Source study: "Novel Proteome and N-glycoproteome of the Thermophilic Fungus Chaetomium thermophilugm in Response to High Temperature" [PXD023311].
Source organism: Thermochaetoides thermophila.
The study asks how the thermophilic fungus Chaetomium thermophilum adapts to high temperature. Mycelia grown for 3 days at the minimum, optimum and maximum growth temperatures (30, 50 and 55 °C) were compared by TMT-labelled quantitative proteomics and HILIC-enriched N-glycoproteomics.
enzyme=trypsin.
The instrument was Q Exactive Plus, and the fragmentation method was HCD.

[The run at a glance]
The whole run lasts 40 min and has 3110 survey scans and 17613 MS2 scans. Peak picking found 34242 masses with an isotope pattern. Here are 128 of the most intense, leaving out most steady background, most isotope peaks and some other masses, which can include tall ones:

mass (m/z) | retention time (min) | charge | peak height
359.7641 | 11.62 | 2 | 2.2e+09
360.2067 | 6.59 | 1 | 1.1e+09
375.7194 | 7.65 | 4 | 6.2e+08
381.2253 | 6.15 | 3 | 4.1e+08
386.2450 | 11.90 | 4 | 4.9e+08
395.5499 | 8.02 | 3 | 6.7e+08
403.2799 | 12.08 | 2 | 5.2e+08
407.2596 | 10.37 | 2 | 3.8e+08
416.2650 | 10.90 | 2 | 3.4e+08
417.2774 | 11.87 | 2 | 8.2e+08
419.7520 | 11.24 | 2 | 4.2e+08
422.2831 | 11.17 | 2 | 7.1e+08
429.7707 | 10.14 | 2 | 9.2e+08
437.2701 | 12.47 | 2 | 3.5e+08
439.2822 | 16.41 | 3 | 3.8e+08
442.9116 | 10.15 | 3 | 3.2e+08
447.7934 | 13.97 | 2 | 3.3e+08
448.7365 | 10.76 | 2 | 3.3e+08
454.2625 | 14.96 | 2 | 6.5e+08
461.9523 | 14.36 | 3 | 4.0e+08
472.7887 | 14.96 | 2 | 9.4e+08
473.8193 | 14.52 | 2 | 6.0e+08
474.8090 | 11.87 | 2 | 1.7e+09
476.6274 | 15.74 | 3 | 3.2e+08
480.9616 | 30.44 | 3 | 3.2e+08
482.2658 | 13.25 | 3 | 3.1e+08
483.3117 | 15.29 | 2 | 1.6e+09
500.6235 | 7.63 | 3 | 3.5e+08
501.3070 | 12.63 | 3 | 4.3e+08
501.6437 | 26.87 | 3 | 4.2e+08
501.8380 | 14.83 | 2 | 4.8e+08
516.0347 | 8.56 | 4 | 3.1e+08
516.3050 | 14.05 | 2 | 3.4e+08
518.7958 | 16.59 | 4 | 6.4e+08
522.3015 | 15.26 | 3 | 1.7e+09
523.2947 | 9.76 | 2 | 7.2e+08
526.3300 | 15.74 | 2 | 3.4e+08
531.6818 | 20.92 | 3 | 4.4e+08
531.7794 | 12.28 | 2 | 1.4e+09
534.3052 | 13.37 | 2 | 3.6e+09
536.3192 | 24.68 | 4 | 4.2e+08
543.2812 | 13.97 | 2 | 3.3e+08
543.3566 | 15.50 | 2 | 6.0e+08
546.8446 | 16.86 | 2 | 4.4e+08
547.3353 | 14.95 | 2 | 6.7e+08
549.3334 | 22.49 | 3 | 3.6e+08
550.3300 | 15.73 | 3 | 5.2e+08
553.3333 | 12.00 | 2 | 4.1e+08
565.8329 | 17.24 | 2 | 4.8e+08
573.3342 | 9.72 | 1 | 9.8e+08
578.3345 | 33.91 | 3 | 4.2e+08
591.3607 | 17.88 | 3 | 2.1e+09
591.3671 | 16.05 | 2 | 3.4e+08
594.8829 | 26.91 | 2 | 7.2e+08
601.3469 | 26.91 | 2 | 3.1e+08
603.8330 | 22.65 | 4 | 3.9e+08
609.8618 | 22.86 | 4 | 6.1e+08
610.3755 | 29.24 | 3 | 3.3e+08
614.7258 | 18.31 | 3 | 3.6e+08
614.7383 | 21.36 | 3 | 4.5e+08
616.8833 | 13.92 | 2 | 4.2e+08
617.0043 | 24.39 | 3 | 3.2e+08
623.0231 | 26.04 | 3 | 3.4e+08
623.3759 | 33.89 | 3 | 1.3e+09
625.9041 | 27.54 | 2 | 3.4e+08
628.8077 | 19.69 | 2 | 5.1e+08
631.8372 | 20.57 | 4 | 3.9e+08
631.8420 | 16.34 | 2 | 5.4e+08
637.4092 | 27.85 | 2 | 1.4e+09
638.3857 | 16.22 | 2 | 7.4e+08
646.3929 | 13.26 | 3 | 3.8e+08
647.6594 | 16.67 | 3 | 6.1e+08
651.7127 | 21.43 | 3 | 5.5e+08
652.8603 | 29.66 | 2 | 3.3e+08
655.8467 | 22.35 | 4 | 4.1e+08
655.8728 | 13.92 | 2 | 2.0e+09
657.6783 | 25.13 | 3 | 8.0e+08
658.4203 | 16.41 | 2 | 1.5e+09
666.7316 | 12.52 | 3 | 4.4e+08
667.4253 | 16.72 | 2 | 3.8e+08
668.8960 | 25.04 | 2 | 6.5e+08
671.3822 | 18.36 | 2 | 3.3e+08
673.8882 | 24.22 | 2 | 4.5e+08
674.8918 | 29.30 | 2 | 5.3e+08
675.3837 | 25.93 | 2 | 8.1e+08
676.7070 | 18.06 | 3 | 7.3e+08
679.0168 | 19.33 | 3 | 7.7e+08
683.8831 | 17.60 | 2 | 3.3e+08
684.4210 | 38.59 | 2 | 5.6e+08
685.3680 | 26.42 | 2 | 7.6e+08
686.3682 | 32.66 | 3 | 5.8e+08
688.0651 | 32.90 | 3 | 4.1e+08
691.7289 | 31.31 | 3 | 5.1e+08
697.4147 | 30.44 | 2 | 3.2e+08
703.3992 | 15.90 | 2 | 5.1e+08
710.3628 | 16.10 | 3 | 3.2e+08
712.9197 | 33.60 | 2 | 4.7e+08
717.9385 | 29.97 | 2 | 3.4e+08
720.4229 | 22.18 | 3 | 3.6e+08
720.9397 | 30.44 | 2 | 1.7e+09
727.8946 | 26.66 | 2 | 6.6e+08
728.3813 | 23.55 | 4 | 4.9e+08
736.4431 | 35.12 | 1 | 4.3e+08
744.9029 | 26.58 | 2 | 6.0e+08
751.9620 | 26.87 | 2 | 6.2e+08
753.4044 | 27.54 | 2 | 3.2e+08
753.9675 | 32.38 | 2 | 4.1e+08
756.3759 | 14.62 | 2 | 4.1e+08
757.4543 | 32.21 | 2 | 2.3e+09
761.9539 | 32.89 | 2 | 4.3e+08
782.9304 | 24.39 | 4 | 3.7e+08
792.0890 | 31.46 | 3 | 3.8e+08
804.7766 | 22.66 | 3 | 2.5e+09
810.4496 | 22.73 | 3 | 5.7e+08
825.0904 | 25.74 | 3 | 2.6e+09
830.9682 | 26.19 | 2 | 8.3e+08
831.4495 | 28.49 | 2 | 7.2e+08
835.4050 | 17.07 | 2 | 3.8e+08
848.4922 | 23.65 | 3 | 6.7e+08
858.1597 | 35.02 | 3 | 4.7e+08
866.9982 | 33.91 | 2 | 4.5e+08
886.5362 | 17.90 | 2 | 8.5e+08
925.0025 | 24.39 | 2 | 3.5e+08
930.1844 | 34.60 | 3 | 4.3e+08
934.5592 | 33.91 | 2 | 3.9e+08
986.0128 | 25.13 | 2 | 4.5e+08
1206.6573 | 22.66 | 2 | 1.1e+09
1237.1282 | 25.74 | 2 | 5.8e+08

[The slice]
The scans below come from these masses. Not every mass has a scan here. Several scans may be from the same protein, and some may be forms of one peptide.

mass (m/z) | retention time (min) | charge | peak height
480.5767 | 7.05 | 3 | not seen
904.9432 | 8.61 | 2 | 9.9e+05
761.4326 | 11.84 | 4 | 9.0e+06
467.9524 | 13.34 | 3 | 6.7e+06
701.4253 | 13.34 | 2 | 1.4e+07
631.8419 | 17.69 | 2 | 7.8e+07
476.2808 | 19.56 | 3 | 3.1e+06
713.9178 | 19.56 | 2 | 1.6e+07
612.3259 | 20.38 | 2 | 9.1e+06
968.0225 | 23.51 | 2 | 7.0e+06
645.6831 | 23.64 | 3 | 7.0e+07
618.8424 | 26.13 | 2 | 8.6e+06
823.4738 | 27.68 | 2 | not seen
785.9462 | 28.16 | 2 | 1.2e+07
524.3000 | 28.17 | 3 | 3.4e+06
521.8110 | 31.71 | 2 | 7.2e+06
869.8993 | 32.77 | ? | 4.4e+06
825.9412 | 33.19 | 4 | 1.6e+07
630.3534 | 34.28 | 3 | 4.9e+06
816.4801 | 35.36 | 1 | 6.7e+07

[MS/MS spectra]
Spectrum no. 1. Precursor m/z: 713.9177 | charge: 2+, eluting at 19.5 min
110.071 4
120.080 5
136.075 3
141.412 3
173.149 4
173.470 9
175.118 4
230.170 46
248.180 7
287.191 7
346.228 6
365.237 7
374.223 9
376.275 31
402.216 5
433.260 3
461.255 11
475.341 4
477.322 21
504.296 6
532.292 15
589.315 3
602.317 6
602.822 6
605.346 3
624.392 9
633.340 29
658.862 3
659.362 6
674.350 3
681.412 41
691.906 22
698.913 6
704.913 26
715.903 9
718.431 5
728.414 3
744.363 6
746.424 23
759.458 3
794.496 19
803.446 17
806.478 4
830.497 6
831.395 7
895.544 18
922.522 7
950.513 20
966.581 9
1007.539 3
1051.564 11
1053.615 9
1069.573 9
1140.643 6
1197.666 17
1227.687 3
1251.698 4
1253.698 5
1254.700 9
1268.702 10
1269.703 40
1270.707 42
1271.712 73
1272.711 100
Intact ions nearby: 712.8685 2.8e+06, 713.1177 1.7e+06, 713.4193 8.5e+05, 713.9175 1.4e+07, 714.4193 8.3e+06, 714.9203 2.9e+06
Ions assigned:
* 120.080 = imm(F)
* 230.170 = cleaved tag
* 287.191 = b1
* 346.228 = a2
* 374.223 = b2
* 376.275 = y1
* 433.260 = a3
* 461.255 = b3
* 477.322 = y2
* 504.296 = a4
* 532.292 = b4
* 605.346 = a5
* 624.392 = y3
* 633.340 = b5
* 681.412 = y4
* 704.913 = parent-H2O++
* 718.431 = a6
* 728.414 = b6-H2O
* 746.424 = b6
* 794.496 = y5
* 803.446 = b7
* 895.544 = y6
* 922.522 = a8
* 950.513 = b8
* 966.581 = y7
* 1051.564 = b9
* 1053.615 = y8
* 1140.643 = y9
Interpretation: [TMT6plex]-GSSATLGFTK[TMT6plex] (near certain, 99%)

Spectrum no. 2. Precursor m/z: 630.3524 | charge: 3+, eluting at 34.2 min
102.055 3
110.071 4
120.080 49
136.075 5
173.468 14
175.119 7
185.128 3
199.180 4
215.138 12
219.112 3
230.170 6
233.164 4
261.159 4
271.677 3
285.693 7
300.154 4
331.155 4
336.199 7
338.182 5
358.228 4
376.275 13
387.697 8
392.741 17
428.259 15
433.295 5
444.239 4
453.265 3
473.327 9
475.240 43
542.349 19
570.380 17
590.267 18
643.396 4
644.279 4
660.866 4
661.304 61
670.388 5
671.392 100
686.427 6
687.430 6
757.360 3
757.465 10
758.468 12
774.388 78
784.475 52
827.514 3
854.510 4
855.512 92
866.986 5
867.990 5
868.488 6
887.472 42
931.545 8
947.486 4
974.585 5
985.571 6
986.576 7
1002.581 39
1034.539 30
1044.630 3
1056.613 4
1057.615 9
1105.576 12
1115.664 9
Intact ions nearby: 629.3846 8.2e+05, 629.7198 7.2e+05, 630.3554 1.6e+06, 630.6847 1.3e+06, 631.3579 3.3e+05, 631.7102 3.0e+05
Ions assigned:
* 102.055 = imm(E)
* 110.071 = imm(H)
* 120.080 = imm(F)
* 136.075 = imm(Y)
* 175.119 = y1
* 185.128 = int(AL)
* 219.112 = int(AF)
* 230.170 = cleaved tag
* 233.164 = int(FL-CO)
* 261.159 = int(FL)
* 300.154 = int(IAD)
* 331.155 = y5++
* 338.182 = y2
* 358.228 = b1
* 387.697 = y6++
* 444.239 = y7++
* 475.240 = y3
* 542.349 = b3
* 590.267 = y4
* 643.396 = a4
* 644.279 = y5-NH3
* 661.304 = y5
* 671.392 = b4
* 757.360 = y6-NH3
* 774.388 = y6
* 784.475 = b5
* 827.514 = a6
* 855.512 = b6
* 887.472 = y7
* 974.585 = a7
* 1002.581 = b7
* 1034.539 = y8
* 1105.576 = y9
* 1115.664 = b8
Interpretation: [TMT6plex]-QALELAFLIADHYR (near certain, 99%)

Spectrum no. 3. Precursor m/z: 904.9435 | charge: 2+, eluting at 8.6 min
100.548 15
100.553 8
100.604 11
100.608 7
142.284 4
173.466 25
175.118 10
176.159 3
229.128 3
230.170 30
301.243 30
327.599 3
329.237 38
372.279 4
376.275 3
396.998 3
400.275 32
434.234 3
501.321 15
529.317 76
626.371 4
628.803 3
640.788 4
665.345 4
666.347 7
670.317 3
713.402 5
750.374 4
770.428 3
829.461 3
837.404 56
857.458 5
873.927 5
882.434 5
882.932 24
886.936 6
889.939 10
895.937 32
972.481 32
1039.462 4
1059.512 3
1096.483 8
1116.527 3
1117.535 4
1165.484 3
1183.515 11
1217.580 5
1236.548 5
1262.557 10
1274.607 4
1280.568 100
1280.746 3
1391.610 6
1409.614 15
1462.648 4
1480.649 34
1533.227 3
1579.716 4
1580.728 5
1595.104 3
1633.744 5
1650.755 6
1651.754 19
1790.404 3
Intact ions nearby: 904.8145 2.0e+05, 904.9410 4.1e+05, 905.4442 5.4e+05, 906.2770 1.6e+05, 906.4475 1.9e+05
Ions assigned:
* 175.118 = y1
* 229.128 = y2-NH3
* 230.170 = cleaved tag
* 301.243 = a1
* 329.237 = b1
* 372.279 = a2
* 400.275 = b2
* 434.234 = y4
* 501.321 = a3
* 529.317 = b3
* 626.371 = b4
* 640.788 = y14++
* 713.402 = b5
* 750.374 = y8
* 770.428 = b6
* 829.461 = a7
* 837.404 = y9
* 857.458 = b7
* 895.937 = parent-H2O++
* 972.481 = b8
* 1039.462 = y11
* 1059.512 = b9
* 1096.483 = y12
* 1116.527 = b10
* 1117.535 = b10 isotope
* 1183.515 = y13
* 1217.580 = b11
* 1262.557 = y14-H2O
* 1274.607 = b12
* 1280.568 = y14
* 1391.610 = y15-H2O
* 1409.614 = y15
* 1462.648 = y16-H2O
* 1480.649 = y16
Interpretation: [TMT6plex]-VAEPSGSDSGTGTSTAR (near certain, 99%)

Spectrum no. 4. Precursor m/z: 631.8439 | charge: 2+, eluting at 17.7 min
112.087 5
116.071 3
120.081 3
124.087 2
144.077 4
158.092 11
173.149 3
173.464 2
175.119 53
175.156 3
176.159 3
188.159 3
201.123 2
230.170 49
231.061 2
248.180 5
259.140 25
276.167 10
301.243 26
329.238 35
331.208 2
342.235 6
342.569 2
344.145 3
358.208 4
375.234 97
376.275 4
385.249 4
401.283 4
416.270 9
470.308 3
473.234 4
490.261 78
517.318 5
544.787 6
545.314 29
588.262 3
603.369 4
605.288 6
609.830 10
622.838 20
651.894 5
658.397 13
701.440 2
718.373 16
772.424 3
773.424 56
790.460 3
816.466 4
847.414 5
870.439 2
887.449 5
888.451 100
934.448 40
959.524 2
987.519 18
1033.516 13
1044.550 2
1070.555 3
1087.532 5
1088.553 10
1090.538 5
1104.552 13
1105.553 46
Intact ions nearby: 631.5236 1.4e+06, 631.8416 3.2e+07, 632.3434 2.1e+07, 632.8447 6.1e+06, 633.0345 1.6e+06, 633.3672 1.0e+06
Ions assigned:
* 112.087 = imm(R-NH3)
* 158.092 = y1-NH3
* 175.119 = y1
* 201.123 = int(VT)
* 230.170 = cleaved tag
* 231.061 = int(DD)
* 259.140 = y2-NH3
* 276.167 = y2
* 301.243 = a1
* 329.238 = b1
* 344.145 = int(LDD)
* 358.208 = y3-NH3
* 375.234 = y3
* 416.270 = b2
* 473.234 = y4-NH3
* 490.261 = y4
* 517.318 = a3
* 545.314 = b3
* 588.262 = y5-NH3
* 605.288 = y5
* 622.838 = parent-H2O++
* 658.397 = b4
* 718.373 = y6
* 773.424 = b5
* 847.414 = y7
* 870.439 = b6-H2O
* 888.451 = b6
* 934.448 = y8
* 959.524 = a7
* 987.519 = b7
* 1070.555 = b8-H2O
Interpretation: [TMT6plex]-VSELDDVTR (near certain, 99%)

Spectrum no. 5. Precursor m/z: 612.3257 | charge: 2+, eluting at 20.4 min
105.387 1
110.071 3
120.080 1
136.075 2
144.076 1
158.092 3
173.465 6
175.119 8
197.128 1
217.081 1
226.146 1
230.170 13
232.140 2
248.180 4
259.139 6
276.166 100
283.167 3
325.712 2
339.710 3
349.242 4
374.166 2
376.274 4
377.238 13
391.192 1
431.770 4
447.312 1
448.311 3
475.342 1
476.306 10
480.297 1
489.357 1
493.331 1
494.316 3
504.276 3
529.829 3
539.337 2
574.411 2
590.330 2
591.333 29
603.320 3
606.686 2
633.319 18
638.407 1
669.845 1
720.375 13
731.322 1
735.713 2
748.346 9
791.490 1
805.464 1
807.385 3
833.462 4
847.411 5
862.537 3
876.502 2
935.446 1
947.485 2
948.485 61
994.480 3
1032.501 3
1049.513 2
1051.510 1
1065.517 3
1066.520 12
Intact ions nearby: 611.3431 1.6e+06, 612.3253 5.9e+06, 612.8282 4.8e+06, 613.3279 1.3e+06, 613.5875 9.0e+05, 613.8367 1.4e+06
Ions assigned:
* 120.080 = imm(F)
* 158.092 = y1-NH3
* 175.119 = y1
* 217.081 = int(DT)
* 230.170 = cleaved tag
* 259.139 = y2-NH3
* 276.166 = y2
* 349.242 = a1
* 374.166 = y3-NH3
* 377.238 = b1
* 391.192 = y3
* 448.311 = a2
* 476.306 = b2
* 504.276 = y4
* 591.333 = b3
* 603.320 = parent-H2O++
* 633.319 = y5
* 720.375 = b4
* 731.322 = y6-NH3
* 748.346 = y6
* 805.464 = a5
* 833.462 = b5
* 847.411 = y7
* 948.485 = b6
* 1032.501 = b7-NH3
Interpretation: [TMT6plex]-FVN[Deamidated]ELDTR (near certain, 99%)

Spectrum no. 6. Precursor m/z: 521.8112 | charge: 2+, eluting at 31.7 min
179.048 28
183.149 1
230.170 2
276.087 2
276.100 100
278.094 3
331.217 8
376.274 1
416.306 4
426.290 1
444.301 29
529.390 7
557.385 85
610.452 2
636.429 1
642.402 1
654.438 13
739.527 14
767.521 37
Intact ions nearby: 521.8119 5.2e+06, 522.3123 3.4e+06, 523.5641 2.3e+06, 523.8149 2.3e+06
Ions assigned:
* 179.048 = y1
* 230.170 = cleaved tag
* 276.100 = y2
* 331.217 = b1
* 416.306 = a2
* 426.290 = b2-H2O
* 444.301 = b2
* 529.390 = a3
* 557.385 = b3
* 636.429 = b4-H2O
* 654.438 = b4
* 739.527 = a5
* 767.521 = b5
Interpretation: [TMT6plex]-TLIPLPC[Carbamidomethyl] (near certain, 99%)

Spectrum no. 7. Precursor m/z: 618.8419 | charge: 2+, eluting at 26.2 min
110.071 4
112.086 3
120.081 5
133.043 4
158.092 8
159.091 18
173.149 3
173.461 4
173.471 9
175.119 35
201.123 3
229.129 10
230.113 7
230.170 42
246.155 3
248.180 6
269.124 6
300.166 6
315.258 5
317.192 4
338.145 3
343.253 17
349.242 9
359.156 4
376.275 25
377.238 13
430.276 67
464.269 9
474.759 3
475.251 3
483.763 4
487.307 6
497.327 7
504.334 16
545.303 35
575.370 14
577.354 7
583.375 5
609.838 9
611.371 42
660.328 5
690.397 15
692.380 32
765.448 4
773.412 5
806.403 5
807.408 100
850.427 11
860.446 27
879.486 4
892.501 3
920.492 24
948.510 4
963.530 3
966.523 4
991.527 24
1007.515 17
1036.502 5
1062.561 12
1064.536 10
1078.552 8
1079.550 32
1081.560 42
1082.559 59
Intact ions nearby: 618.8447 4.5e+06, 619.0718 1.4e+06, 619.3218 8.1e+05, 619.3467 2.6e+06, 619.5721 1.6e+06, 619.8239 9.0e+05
Ions assigned:
* 112.086 = imm(R-NH3)
* 120.081 = imm(F)
* 158.092 = y1-NH3
* 175.119 = y1
* 201.123 = int(SI)
* 229.129 = y2-NH3
* 230.170 = cleaved tag
* 246.155 = y2
* 300.166 = y3-NH3
* 317.192 = y3
* 349.242 = a1
* 377.238 = b1
* 430.276 = y4
* 464.269 = b2
* 545.303 = y5
* 577.354 = b3
* 609.838 = parent-H2O++
* 660.328 = y6
* 692.380 = b4
* 773.412 = y7
* 807.408 = b5
* 860.446 = y8
* 892.501 = a6
* 920.492 = b6
* 963.530 = a7
* 991.527 = b7
* 1062.561 = b8
Interpretation: [TMT6plex]-FSIDDLAAR (near certain, 99%)
Likely co-fragmented peptide: [TMT6plex]-IPGNPGNSITQEWC[Carbamidomethyl]DAQK[TMT6plex] (4+), giving y1 376.275, b3 497.327, y2 504.334, y3 575.370, b4 611.371, y4 690.397, b6 765.448, y5 850.427, b7 879.486, b8 966.523, y6 1036.502

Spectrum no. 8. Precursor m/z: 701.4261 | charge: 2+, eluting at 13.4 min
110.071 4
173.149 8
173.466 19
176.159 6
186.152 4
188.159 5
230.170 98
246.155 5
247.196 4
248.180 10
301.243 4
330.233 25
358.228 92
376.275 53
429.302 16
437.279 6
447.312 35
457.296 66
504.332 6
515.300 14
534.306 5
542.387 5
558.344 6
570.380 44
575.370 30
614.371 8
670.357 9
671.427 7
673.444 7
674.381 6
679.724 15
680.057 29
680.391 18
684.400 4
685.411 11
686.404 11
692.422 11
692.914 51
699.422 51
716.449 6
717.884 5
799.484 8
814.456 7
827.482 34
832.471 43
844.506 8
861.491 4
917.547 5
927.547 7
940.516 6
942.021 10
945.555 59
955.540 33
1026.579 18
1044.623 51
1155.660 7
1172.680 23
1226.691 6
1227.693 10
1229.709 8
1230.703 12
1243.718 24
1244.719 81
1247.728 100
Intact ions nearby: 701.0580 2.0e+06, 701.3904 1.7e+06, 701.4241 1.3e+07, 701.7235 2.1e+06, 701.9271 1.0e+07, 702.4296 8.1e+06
Ions assigned:
* 230.170 = cleaved tag
* 330.233 = a1
* 358.228 = b1
* 376.275 = y1
* 429.302 = a2
* 447.312 = y2
* 457.296 = b2
* 542.387 = a3
* 558.344 = y3-NH3
* 570.380 = b3
* 575.370 = y3
* 671.427 = a4
* 686.404 = y4-NH3
* 692.422 = parent-H2O++
* 692.914 = parent-NH3++
* 699.422 = b4
* 799.484 = a5
* 814.456 = y5-H2O
* 827.482 = b5
* 832.471 = y5
* 927.547 = y6-H2O
* 945.555 = y6
* 955.540 = b6
* 1026.579 = b7
* 1044.623 = y7
Interpretation: [TMT6plex]-QVLEQQAK[TMT6plex] (near certain, 99%)

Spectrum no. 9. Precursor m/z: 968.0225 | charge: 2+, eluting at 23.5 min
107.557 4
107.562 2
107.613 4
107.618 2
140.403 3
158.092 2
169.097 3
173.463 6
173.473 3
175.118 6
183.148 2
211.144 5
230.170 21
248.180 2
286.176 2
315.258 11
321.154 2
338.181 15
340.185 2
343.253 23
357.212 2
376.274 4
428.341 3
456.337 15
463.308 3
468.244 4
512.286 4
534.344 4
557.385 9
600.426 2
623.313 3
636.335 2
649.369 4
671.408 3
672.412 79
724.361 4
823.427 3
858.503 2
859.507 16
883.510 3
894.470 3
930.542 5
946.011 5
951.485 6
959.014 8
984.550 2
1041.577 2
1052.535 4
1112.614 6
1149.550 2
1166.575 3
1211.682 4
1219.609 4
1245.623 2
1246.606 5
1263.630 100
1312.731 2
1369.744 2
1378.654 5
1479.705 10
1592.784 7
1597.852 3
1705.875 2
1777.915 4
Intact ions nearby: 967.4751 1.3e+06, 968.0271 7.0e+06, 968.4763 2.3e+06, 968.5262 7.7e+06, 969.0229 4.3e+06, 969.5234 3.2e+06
Ions assigned:
* 158.092 = y1-NH3
* 175.118 = y1
* 230.170 = cleaved tag
* 315.258 = a1
* 321.154 = y2-NH3
* 338.181 = y2
* 343.253 = b1
* 357.212 = int(VTGV)
* 428.341 = a2
* 456.337 = b2
* 557.385 = b3
* 623.313 = y5
* 672.412 = b4
* 724.361 = y6
* 823.427 = y7
* 883.510 = b6
* 894.470 = y8
* 951.485 = y9
* 959.014 = parent-H2O++
* 984.550 = b7
* 1041.577 = b8
* 1052.535 = y10
* 1112.614 = b9
* 1149.550 = y11-NH3
* 1166.575 = y11
* 1211.682 = b10
* 1245.623 = y12-H2O
* 1246.606 = y12-NH3
* 1263.630 = y12
* 1312.731 = b11
* 1369.744 = b12
* 1378.654 = y13
* 1479.705 = y14
* 1592.784 = y15
* 1597.852 = b14
Interpretation: [TMT6plex]-LLTDPNTGAVTGVEYR (near certain, 99%)

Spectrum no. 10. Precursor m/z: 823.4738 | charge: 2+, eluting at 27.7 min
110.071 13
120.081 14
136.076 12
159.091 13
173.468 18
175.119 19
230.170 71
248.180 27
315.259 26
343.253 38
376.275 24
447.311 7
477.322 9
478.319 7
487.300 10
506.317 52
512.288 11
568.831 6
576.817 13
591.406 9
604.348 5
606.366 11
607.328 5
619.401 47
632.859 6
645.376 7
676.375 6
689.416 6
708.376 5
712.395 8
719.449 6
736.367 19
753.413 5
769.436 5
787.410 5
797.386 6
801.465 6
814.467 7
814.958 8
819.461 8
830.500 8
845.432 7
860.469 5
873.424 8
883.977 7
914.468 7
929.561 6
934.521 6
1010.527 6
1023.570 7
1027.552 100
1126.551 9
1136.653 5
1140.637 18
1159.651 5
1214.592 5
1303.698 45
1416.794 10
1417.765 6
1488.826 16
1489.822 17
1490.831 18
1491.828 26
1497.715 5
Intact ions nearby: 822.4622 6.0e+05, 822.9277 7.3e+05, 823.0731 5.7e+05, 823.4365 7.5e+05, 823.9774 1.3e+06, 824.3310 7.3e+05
Ions assigned:
* 136.076 = imm(Y)
* 175.119 = y1
* 230.170 = cleaved tag
* 315.259 = a1
* 343.253 = b1
* 478.319 = a2
* 487.300 = y4
* 506.317 = b2
* 591.406 = a3
* 619.401 = b3
* 814.467 = parent-H2O++
* 814.958 = parent-NH3++
* 830.500 = b5
* 929.561 = b6
* 1010.527 = y9-NH3
* 1027.552 = y9
* 1140.637 = y10
* 1159.651 = b8
* 1303.698 = y11
Interpretation: [TMT6plex]-IYIPNVTEQIAR (near certain, 99%)

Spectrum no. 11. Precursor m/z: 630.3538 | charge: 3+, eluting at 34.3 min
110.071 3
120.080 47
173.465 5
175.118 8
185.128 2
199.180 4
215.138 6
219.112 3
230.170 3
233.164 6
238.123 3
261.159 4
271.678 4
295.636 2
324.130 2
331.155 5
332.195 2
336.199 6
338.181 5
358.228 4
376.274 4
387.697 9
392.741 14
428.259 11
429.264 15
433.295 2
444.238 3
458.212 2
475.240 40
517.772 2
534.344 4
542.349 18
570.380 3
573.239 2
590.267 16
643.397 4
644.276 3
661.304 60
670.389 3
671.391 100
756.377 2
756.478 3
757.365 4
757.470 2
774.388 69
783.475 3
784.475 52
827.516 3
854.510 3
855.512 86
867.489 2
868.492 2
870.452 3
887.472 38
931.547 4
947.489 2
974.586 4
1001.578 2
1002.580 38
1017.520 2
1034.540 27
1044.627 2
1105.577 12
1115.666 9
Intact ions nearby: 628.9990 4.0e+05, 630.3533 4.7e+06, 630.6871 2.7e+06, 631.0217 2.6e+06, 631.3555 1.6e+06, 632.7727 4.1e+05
Same precursor as scan 2 and at about the same time. The peaks in common include scan 2's y5, y5++, y6, y6++, y7, y7++, y8 and y9.
Ions assigned:
* 110.071 = imm(H)
* 120.080 = imm(F)
* 175.118 = y1
* 185.128 = int(AL)
* 219.112 = int(AF)
* 230.170 = cleaved tag
* 233.164 = int(FL-CO)
* 238.123 = y3++
* 261.159 = int(FL)
* 295.636 = y4++
* 324.130 = int(ADH)
* 331.155 = y5++
* 332.195 = int(LAF)
* 338.181 = y2
* 358.228 = b1
* 387.697 = y6++
* 429.264 = b2
* 444.238 = y7++
* 458.212 = y3-NH3
* 475.240 = y3
* 517.772 = y8++
* 542.349 = b3
* 573.239 = y4-NH3
* 590.267 = y4
* 643.397 = a4
* 644.276 = y5-NH3
* 661.304 = y5
* 671.391 = b4
* 756.377 = y6-H2O
* 756.478 = a5
* 757.365 = y6-NH3
* 774.388 = y6
* 784.475 = b5
* 827.516 = a6
* 855.512 = b6
* 870.452 = y7-NH3
* 887.472 = y7
* 974.586 = a7
* 1002.580 = b7
* 1017.520 = y8-NH3
* 1034.540 = y8
* 1105.577 = y9
* 1115.666 = b8
Interpretation: [TMT6plex]-QALELAFLIADHYR (near certain, 99%)

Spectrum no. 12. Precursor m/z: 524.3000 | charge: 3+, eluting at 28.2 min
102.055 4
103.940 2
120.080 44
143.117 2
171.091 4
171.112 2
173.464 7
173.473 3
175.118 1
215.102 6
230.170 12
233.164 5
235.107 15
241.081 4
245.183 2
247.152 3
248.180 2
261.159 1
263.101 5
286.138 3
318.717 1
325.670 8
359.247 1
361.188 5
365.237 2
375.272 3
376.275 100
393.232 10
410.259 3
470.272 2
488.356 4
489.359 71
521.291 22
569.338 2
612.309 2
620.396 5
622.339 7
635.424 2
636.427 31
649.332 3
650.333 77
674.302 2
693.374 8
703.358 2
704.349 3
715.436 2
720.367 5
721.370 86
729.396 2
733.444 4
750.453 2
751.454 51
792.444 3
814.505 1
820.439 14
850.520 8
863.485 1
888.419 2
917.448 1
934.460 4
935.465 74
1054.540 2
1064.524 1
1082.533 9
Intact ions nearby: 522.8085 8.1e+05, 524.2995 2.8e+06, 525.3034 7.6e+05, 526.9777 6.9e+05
Ions assigned:
* 102.055 = imm(E)
* 120.080 = imm(F)
* 143.117 = int(AV-CO)
* 171.112 = int(AV)
* 215.102 = int(VD)
* 230.170 = cleaved tag
* 233.164 = int(FL-CO)
* 235.107 = int(DF-CO)
* 245.183 = y2++
* 261.159 = int(FL)
* 263.101 = int(DF)
* 286.138 = int(AVD)
* 318.717 = y3++
* 359.247 = y1-NH3
* 365.237 = a1
* 376.275 = y1
* 393.232 = b1
* 489.359 = y2
* 521.291 = b2
* 622.339 = a3
* 636.427 = y3
* 650.333 = b3
* 693.374 = a4
* 703.358 = b4-H2O
* 704.349 = b4-NH3
* 721.370 = b4
* 733.444 = y4-H2O
* 751.454 = y4
* 792.444 = a5
* 820.439 = b5
* 850.520 = y5
* 917.448 = b6-H2O
* 935.465 = b6
* 1054.540 = a7
* 1064.524 = b7-H2O
* 1082.533 = b7
Interpretation: [TMT6plex]-YQEAVDFLK[TMT6plex] (near certain, 99%)

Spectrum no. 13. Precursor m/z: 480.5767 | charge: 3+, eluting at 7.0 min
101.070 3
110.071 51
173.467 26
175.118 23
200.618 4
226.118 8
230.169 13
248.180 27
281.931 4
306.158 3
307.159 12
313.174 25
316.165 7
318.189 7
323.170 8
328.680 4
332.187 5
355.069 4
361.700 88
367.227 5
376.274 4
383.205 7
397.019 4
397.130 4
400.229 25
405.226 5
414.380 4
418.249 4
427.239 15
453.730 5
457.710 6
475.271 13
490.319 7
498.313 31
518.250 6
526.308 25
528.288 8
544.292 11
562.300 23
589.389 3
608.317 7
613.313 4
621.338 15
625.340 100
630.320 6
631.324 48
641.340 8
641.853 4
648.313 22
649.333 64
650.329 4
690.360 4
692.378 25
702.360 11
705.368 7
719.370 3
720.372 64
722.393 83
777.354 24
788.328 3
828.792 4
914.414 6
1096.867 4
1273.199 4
Ions assigned:
* 110.071 = imm(H)
* 175.118 = y1
* 306.158 = y2
* 332.187 = b6++
* 405.226 = y3
* 427.239 = b4
* 453.730 = b8++
* 457.710 = y7++
* 498.313 = a5
* 518.250 = b9++
* 526.308 = b5
* 648.313 = y5
* 777.354 = y6
* 914.414 = y7
Interpretation: RGVNVHENEVMR (near certain, 99%)

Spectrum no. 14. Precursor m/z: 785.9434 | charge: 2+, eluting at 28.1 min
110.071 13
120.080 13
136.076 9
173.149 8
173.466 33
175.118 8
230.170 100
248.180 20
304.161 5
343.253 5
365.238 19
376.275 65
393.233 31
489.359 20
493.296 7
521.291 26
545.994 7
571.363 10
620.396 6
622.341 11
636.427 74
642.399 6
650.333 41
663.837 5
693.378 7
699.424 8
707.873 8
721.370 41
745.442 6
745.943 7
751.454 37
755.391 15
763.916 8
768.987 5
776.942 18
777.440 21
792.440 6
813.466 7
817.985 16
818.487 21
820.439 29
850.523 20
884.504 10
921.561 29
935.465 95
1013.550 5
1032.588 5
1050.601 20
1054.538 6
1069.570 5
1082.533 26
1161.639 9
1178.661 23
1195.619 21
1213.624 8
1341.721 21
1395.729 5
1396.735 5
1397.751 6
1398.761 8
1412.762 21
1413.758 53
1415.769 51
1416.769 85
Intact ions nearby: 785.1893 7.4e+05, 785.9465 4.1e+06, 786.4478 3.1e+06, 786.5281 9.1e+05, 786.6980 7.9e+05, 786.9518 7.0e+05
The same neutral mass as scan 12, at another charge and at about the same time. Recurring here: that scan's b5, b6, b7, y1, y2, y3, y4 and y5.
Ions assigned:
* 120.080 = imm(F)
* 136.076 = imm(Y)
* 230.170 = cleaved tag
* 365.238 = a1
* 376.275 = y1
* 393.233 = b1
* 489.359 = y2
* 493.296 = a2
* 521.291 = b2
* 622.341 = a3
* 636.427 = y3
* 650.333 = b3
* 693.378 = a4
* 721.370 = b4
* 751.454 = y4
* 776.942 = parent-H2O++
* 777.440 = parent-NH3++
* 792.440 = a5
* 820.439 = b5
* 850.523 = y5
* 921.561 = y6
* 935.465 = b6
* 1032.588 = y7-H2O
* 1050.601 = y7
* 1054.538 = a7
* 1082.533 = b7
* 1161.639 = y8-NH3
* 1178.661 = y8
* 1195.619 = b8
Interpretation: [TMT6plex]-YQEAVDFLK[TMT6plex] (near certain, 99%)

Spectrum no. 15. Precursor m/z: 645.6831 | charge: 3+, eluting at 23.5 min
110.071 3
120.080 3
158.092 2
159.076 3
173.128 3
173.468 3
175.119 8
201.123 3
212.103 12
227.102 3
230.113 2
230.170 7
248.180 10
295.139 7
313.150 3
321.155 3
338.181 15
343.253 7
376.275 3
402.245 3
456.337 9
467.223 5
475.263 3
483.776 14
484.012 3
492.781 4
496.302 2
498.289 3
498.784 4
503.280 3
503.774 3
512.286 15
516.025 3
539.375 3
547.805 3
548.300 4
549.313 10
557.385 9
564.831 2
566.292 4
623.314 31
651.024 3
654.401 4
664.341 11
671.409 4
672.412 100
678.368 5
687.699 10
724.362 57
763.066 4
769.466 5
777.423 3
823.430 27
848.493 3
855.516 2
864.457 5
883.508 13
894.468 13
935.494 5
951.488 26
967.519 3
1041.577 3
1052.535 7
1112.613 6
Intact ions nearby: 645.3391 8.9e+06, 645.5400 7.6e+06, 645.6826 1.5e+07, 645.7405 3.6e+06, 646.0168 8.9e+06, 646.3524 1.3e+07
Same neutral mass as scan 9, at another charge and at about the same time. Shared peaks include scan 9's y1, y2, y5, y6, y7, y8, y9 and y10.
Ions assigned:
* 158.092 = y1-NH3
* 159.076 = int(TG)
* 173.128 = int(VT-CO)
* 175.119 = y1
* 201.123 = int(VT)
* 212.103 = int(PN)
* 230.113 = int(TGA)
* 230.170 = cleaved tag
* 295.139 = int(PNT-H2O)
* 313.150 = int(PNT)
* 321.155 = y2-NH3
* 338.181 = y2
* 343.253 = b1
* 456.337 = b2
* 467.223 = y3
* 539.375 = b3-H2O
* 557.385 = b3
* 566.292 = y4
* 623.314 = y5
* 654.401 = b4-H2O
* 672.412 = b4
* 724.362 = y6
* 769.466 = b5
* 823.430 = y7
* 855.516 = a6
* 883.508 = b6
* 894.468 = y8
* 951.488 = y9
* 967.519 = b7-NH3
* 1041.577 = b8
* 1052.535 = y10
* 1112.613 = b9
Interpretation: [TMT6plex]-LLTDPNTGAVTGVEYR (near certain, 99%)

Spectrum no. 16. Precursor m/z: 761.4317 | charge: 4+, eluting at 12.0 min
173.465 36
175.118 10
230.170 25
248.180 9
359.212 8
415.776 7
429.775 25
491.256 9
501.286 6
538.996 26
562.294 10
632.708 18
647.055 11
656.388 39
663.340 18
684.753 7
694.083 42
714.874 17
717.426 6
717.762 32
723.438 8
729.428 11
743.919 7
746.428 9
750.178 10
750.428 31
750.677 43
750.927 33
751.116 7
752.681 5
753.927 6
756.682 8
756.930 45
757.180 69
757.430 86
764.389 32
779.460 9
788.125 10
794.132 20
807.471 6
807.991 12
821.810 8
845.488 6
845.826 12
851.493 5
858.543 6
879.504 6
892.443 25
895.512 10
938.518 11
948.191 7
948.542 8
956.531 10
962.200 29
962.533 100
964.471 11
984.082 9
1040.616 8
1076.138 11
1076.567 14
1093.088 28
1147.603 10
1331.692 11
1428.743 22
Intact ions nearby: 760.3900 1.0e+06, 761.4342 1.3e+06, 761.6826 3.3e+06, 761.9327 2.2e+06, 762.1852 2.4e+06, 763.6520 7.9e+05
Ions assigned:
* 175.118 = y1
* 230.170 = cleaved tag
* 359.212 = b1
* 429.775 = b4++
* 491.256 = y4
* 501.286 = b3
* 538.996 = b9+++
* 562.294 = y5
* 632.708 = b12+++
* 656.388 = b13+++
* 663.340 = y6
* 694.083 = b14+++
* 714.874 = y14++
* 717.762 = b15+++
* 756.930 = parent-H2O++++
* 757.180 = parent-NH3++++
* 757.430 = parent-NH3++++ isotope
* 764.389 = y7
* 794.132 = b17+++
* 807.991 = b9++
* 851.493 = b19+++
* 858.543 = b4
* 892.443 = y8
* 895.512 = y22+++
* 984.082 = b13++
* 1040.616 = b14++
* 1076.138 = b15++
* 1076.567 = y10
* 1093.088 = y19++
* 1147.603 = y11
* 1331.692 = y13
* 1428.743 = y14
Interpretation: [TMT6plex]-EAAK[TMT6plex]PTSNK[TMT6plex]PPSALAQTTATTNR (near certain, 99%)

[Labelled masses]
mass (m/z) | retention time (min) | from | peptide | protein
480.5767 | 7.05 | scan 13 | RGVNVHENEVMR | Coronin (G0SFI7)
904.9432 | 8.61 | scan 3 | [TMT6plex]-VAEPSGSDSGTGTSTAR | Uncharacterized protein (G0SE46)
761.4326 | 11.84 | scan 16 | [TMT6plex]-EAAK[TMT6plex]PTSNK[TMT6plex]PPSALAQTTATTNR | Uncharacterized protein (G0SE46)
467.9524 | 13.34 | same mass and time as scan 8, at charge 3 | [TMT6plex]-QVLEQQAK[TMT6plex] | Coronin (G0SFI7)
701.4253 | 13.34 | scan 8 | [TMT6plex]-QVLEQQAK[TMT6plex] | Coronin (G0SFI7)
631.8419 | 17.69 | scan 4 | [TMT6plex]-VSELDDVTR | Fumarate reductase (G0SAV6)
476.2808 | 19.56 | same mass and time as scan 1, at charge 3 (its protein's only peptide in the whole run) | [TMT6plex]-GSSATLGFTK[TMT6plex] | HPt domain-containing protein (G0S1I2) (rests on one peptide)
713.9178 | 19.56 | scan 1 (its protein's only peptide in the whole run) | [TMT6plex]-GSSATLGFTK[TMT6plex] | HPt domain-containing protein (G0S1I2) (rests on one peptide)
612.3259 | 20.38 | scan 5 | [TMT6plex]-FVN[Deamidated]ELDTR | Fumarate reductase (G0SAV6)
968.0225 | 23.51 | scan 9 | [TMT6plex]-LLTDPNTGAVTGVEYR | Fumarate reductase (G0SAV6)
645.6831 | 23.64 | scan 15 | [TMT6plex]-LLTDPNTGAVTGVEYR | Fumarate reductase (G0SAV6)
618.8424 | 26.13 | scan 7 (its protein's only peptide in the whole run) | [TMT6plex]-FSIDDLAAR | Thymocyte nuclear protein 1 (G0S386) (rests on one peptide)
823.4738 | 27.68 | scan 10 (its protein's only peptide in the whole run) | [TMT6plex]-IYIPNVTEQIAR | Uncharacterized protein (G0SI45) (rests on one peptide)
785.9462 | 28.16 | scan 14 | [TMT6plex]-YQEAVDFLK[TMT6plex] | Phospho-2-dehydro-3-deoxyheptonate aldolase (G0SCY7)
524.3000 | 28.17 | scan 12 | [TMT6plex]-YQEAVDFLK[TMT6plex] | Phospho-2-dehydro-3-deoxyheptonate aldolase (G0SCY7)
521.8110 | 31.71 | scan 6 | [TMT6plex]-TLIPLPC[Carbamidomethyl] | Rhodanese domain-containing protein (G0SFT0)
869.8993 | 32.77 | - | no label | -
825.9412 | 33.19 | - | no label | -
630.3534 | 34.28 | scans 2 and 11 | [TMT6plex]-QALELAFLIADHYR | Phospho-2-dehydro-3-deoxyheptonate aldolase (G0SCY7)
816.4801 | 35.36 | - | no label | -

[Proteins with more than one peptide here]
- Scans 2, 11, 12 and 14: 2 peptides of Phospho-2-dehydro-3-deoxyheptonate aldolase (CTHT_0058840, G0SCY7, Chaetomium thermophilum). These scans cover residues 209-217 and 449-462 of its 471 residues.
- Scans 3 and 16: 2 peptides of Uncharacterized protein (CTHT_0062390, G0SE46, Chaetomium thermophilum). These scans cover residues 18-34 and 67-89 of its 393 residues.
- Scans 4, 5, 9 and 15: 3 peptides of Fumarate reductase (CTHT_0047930, G0SAV6, Chaetomium thermophilum). These scans cover residues 215-230, 348-355 and 410-418 of its 541 residues.
- Scans 8 and 13: 2 peptides of Coronin (CTHT_0070970, G0SFI7, Chaetomium thermophilum). These scans cover residues 326-337 and 589-596 of its 653 residues.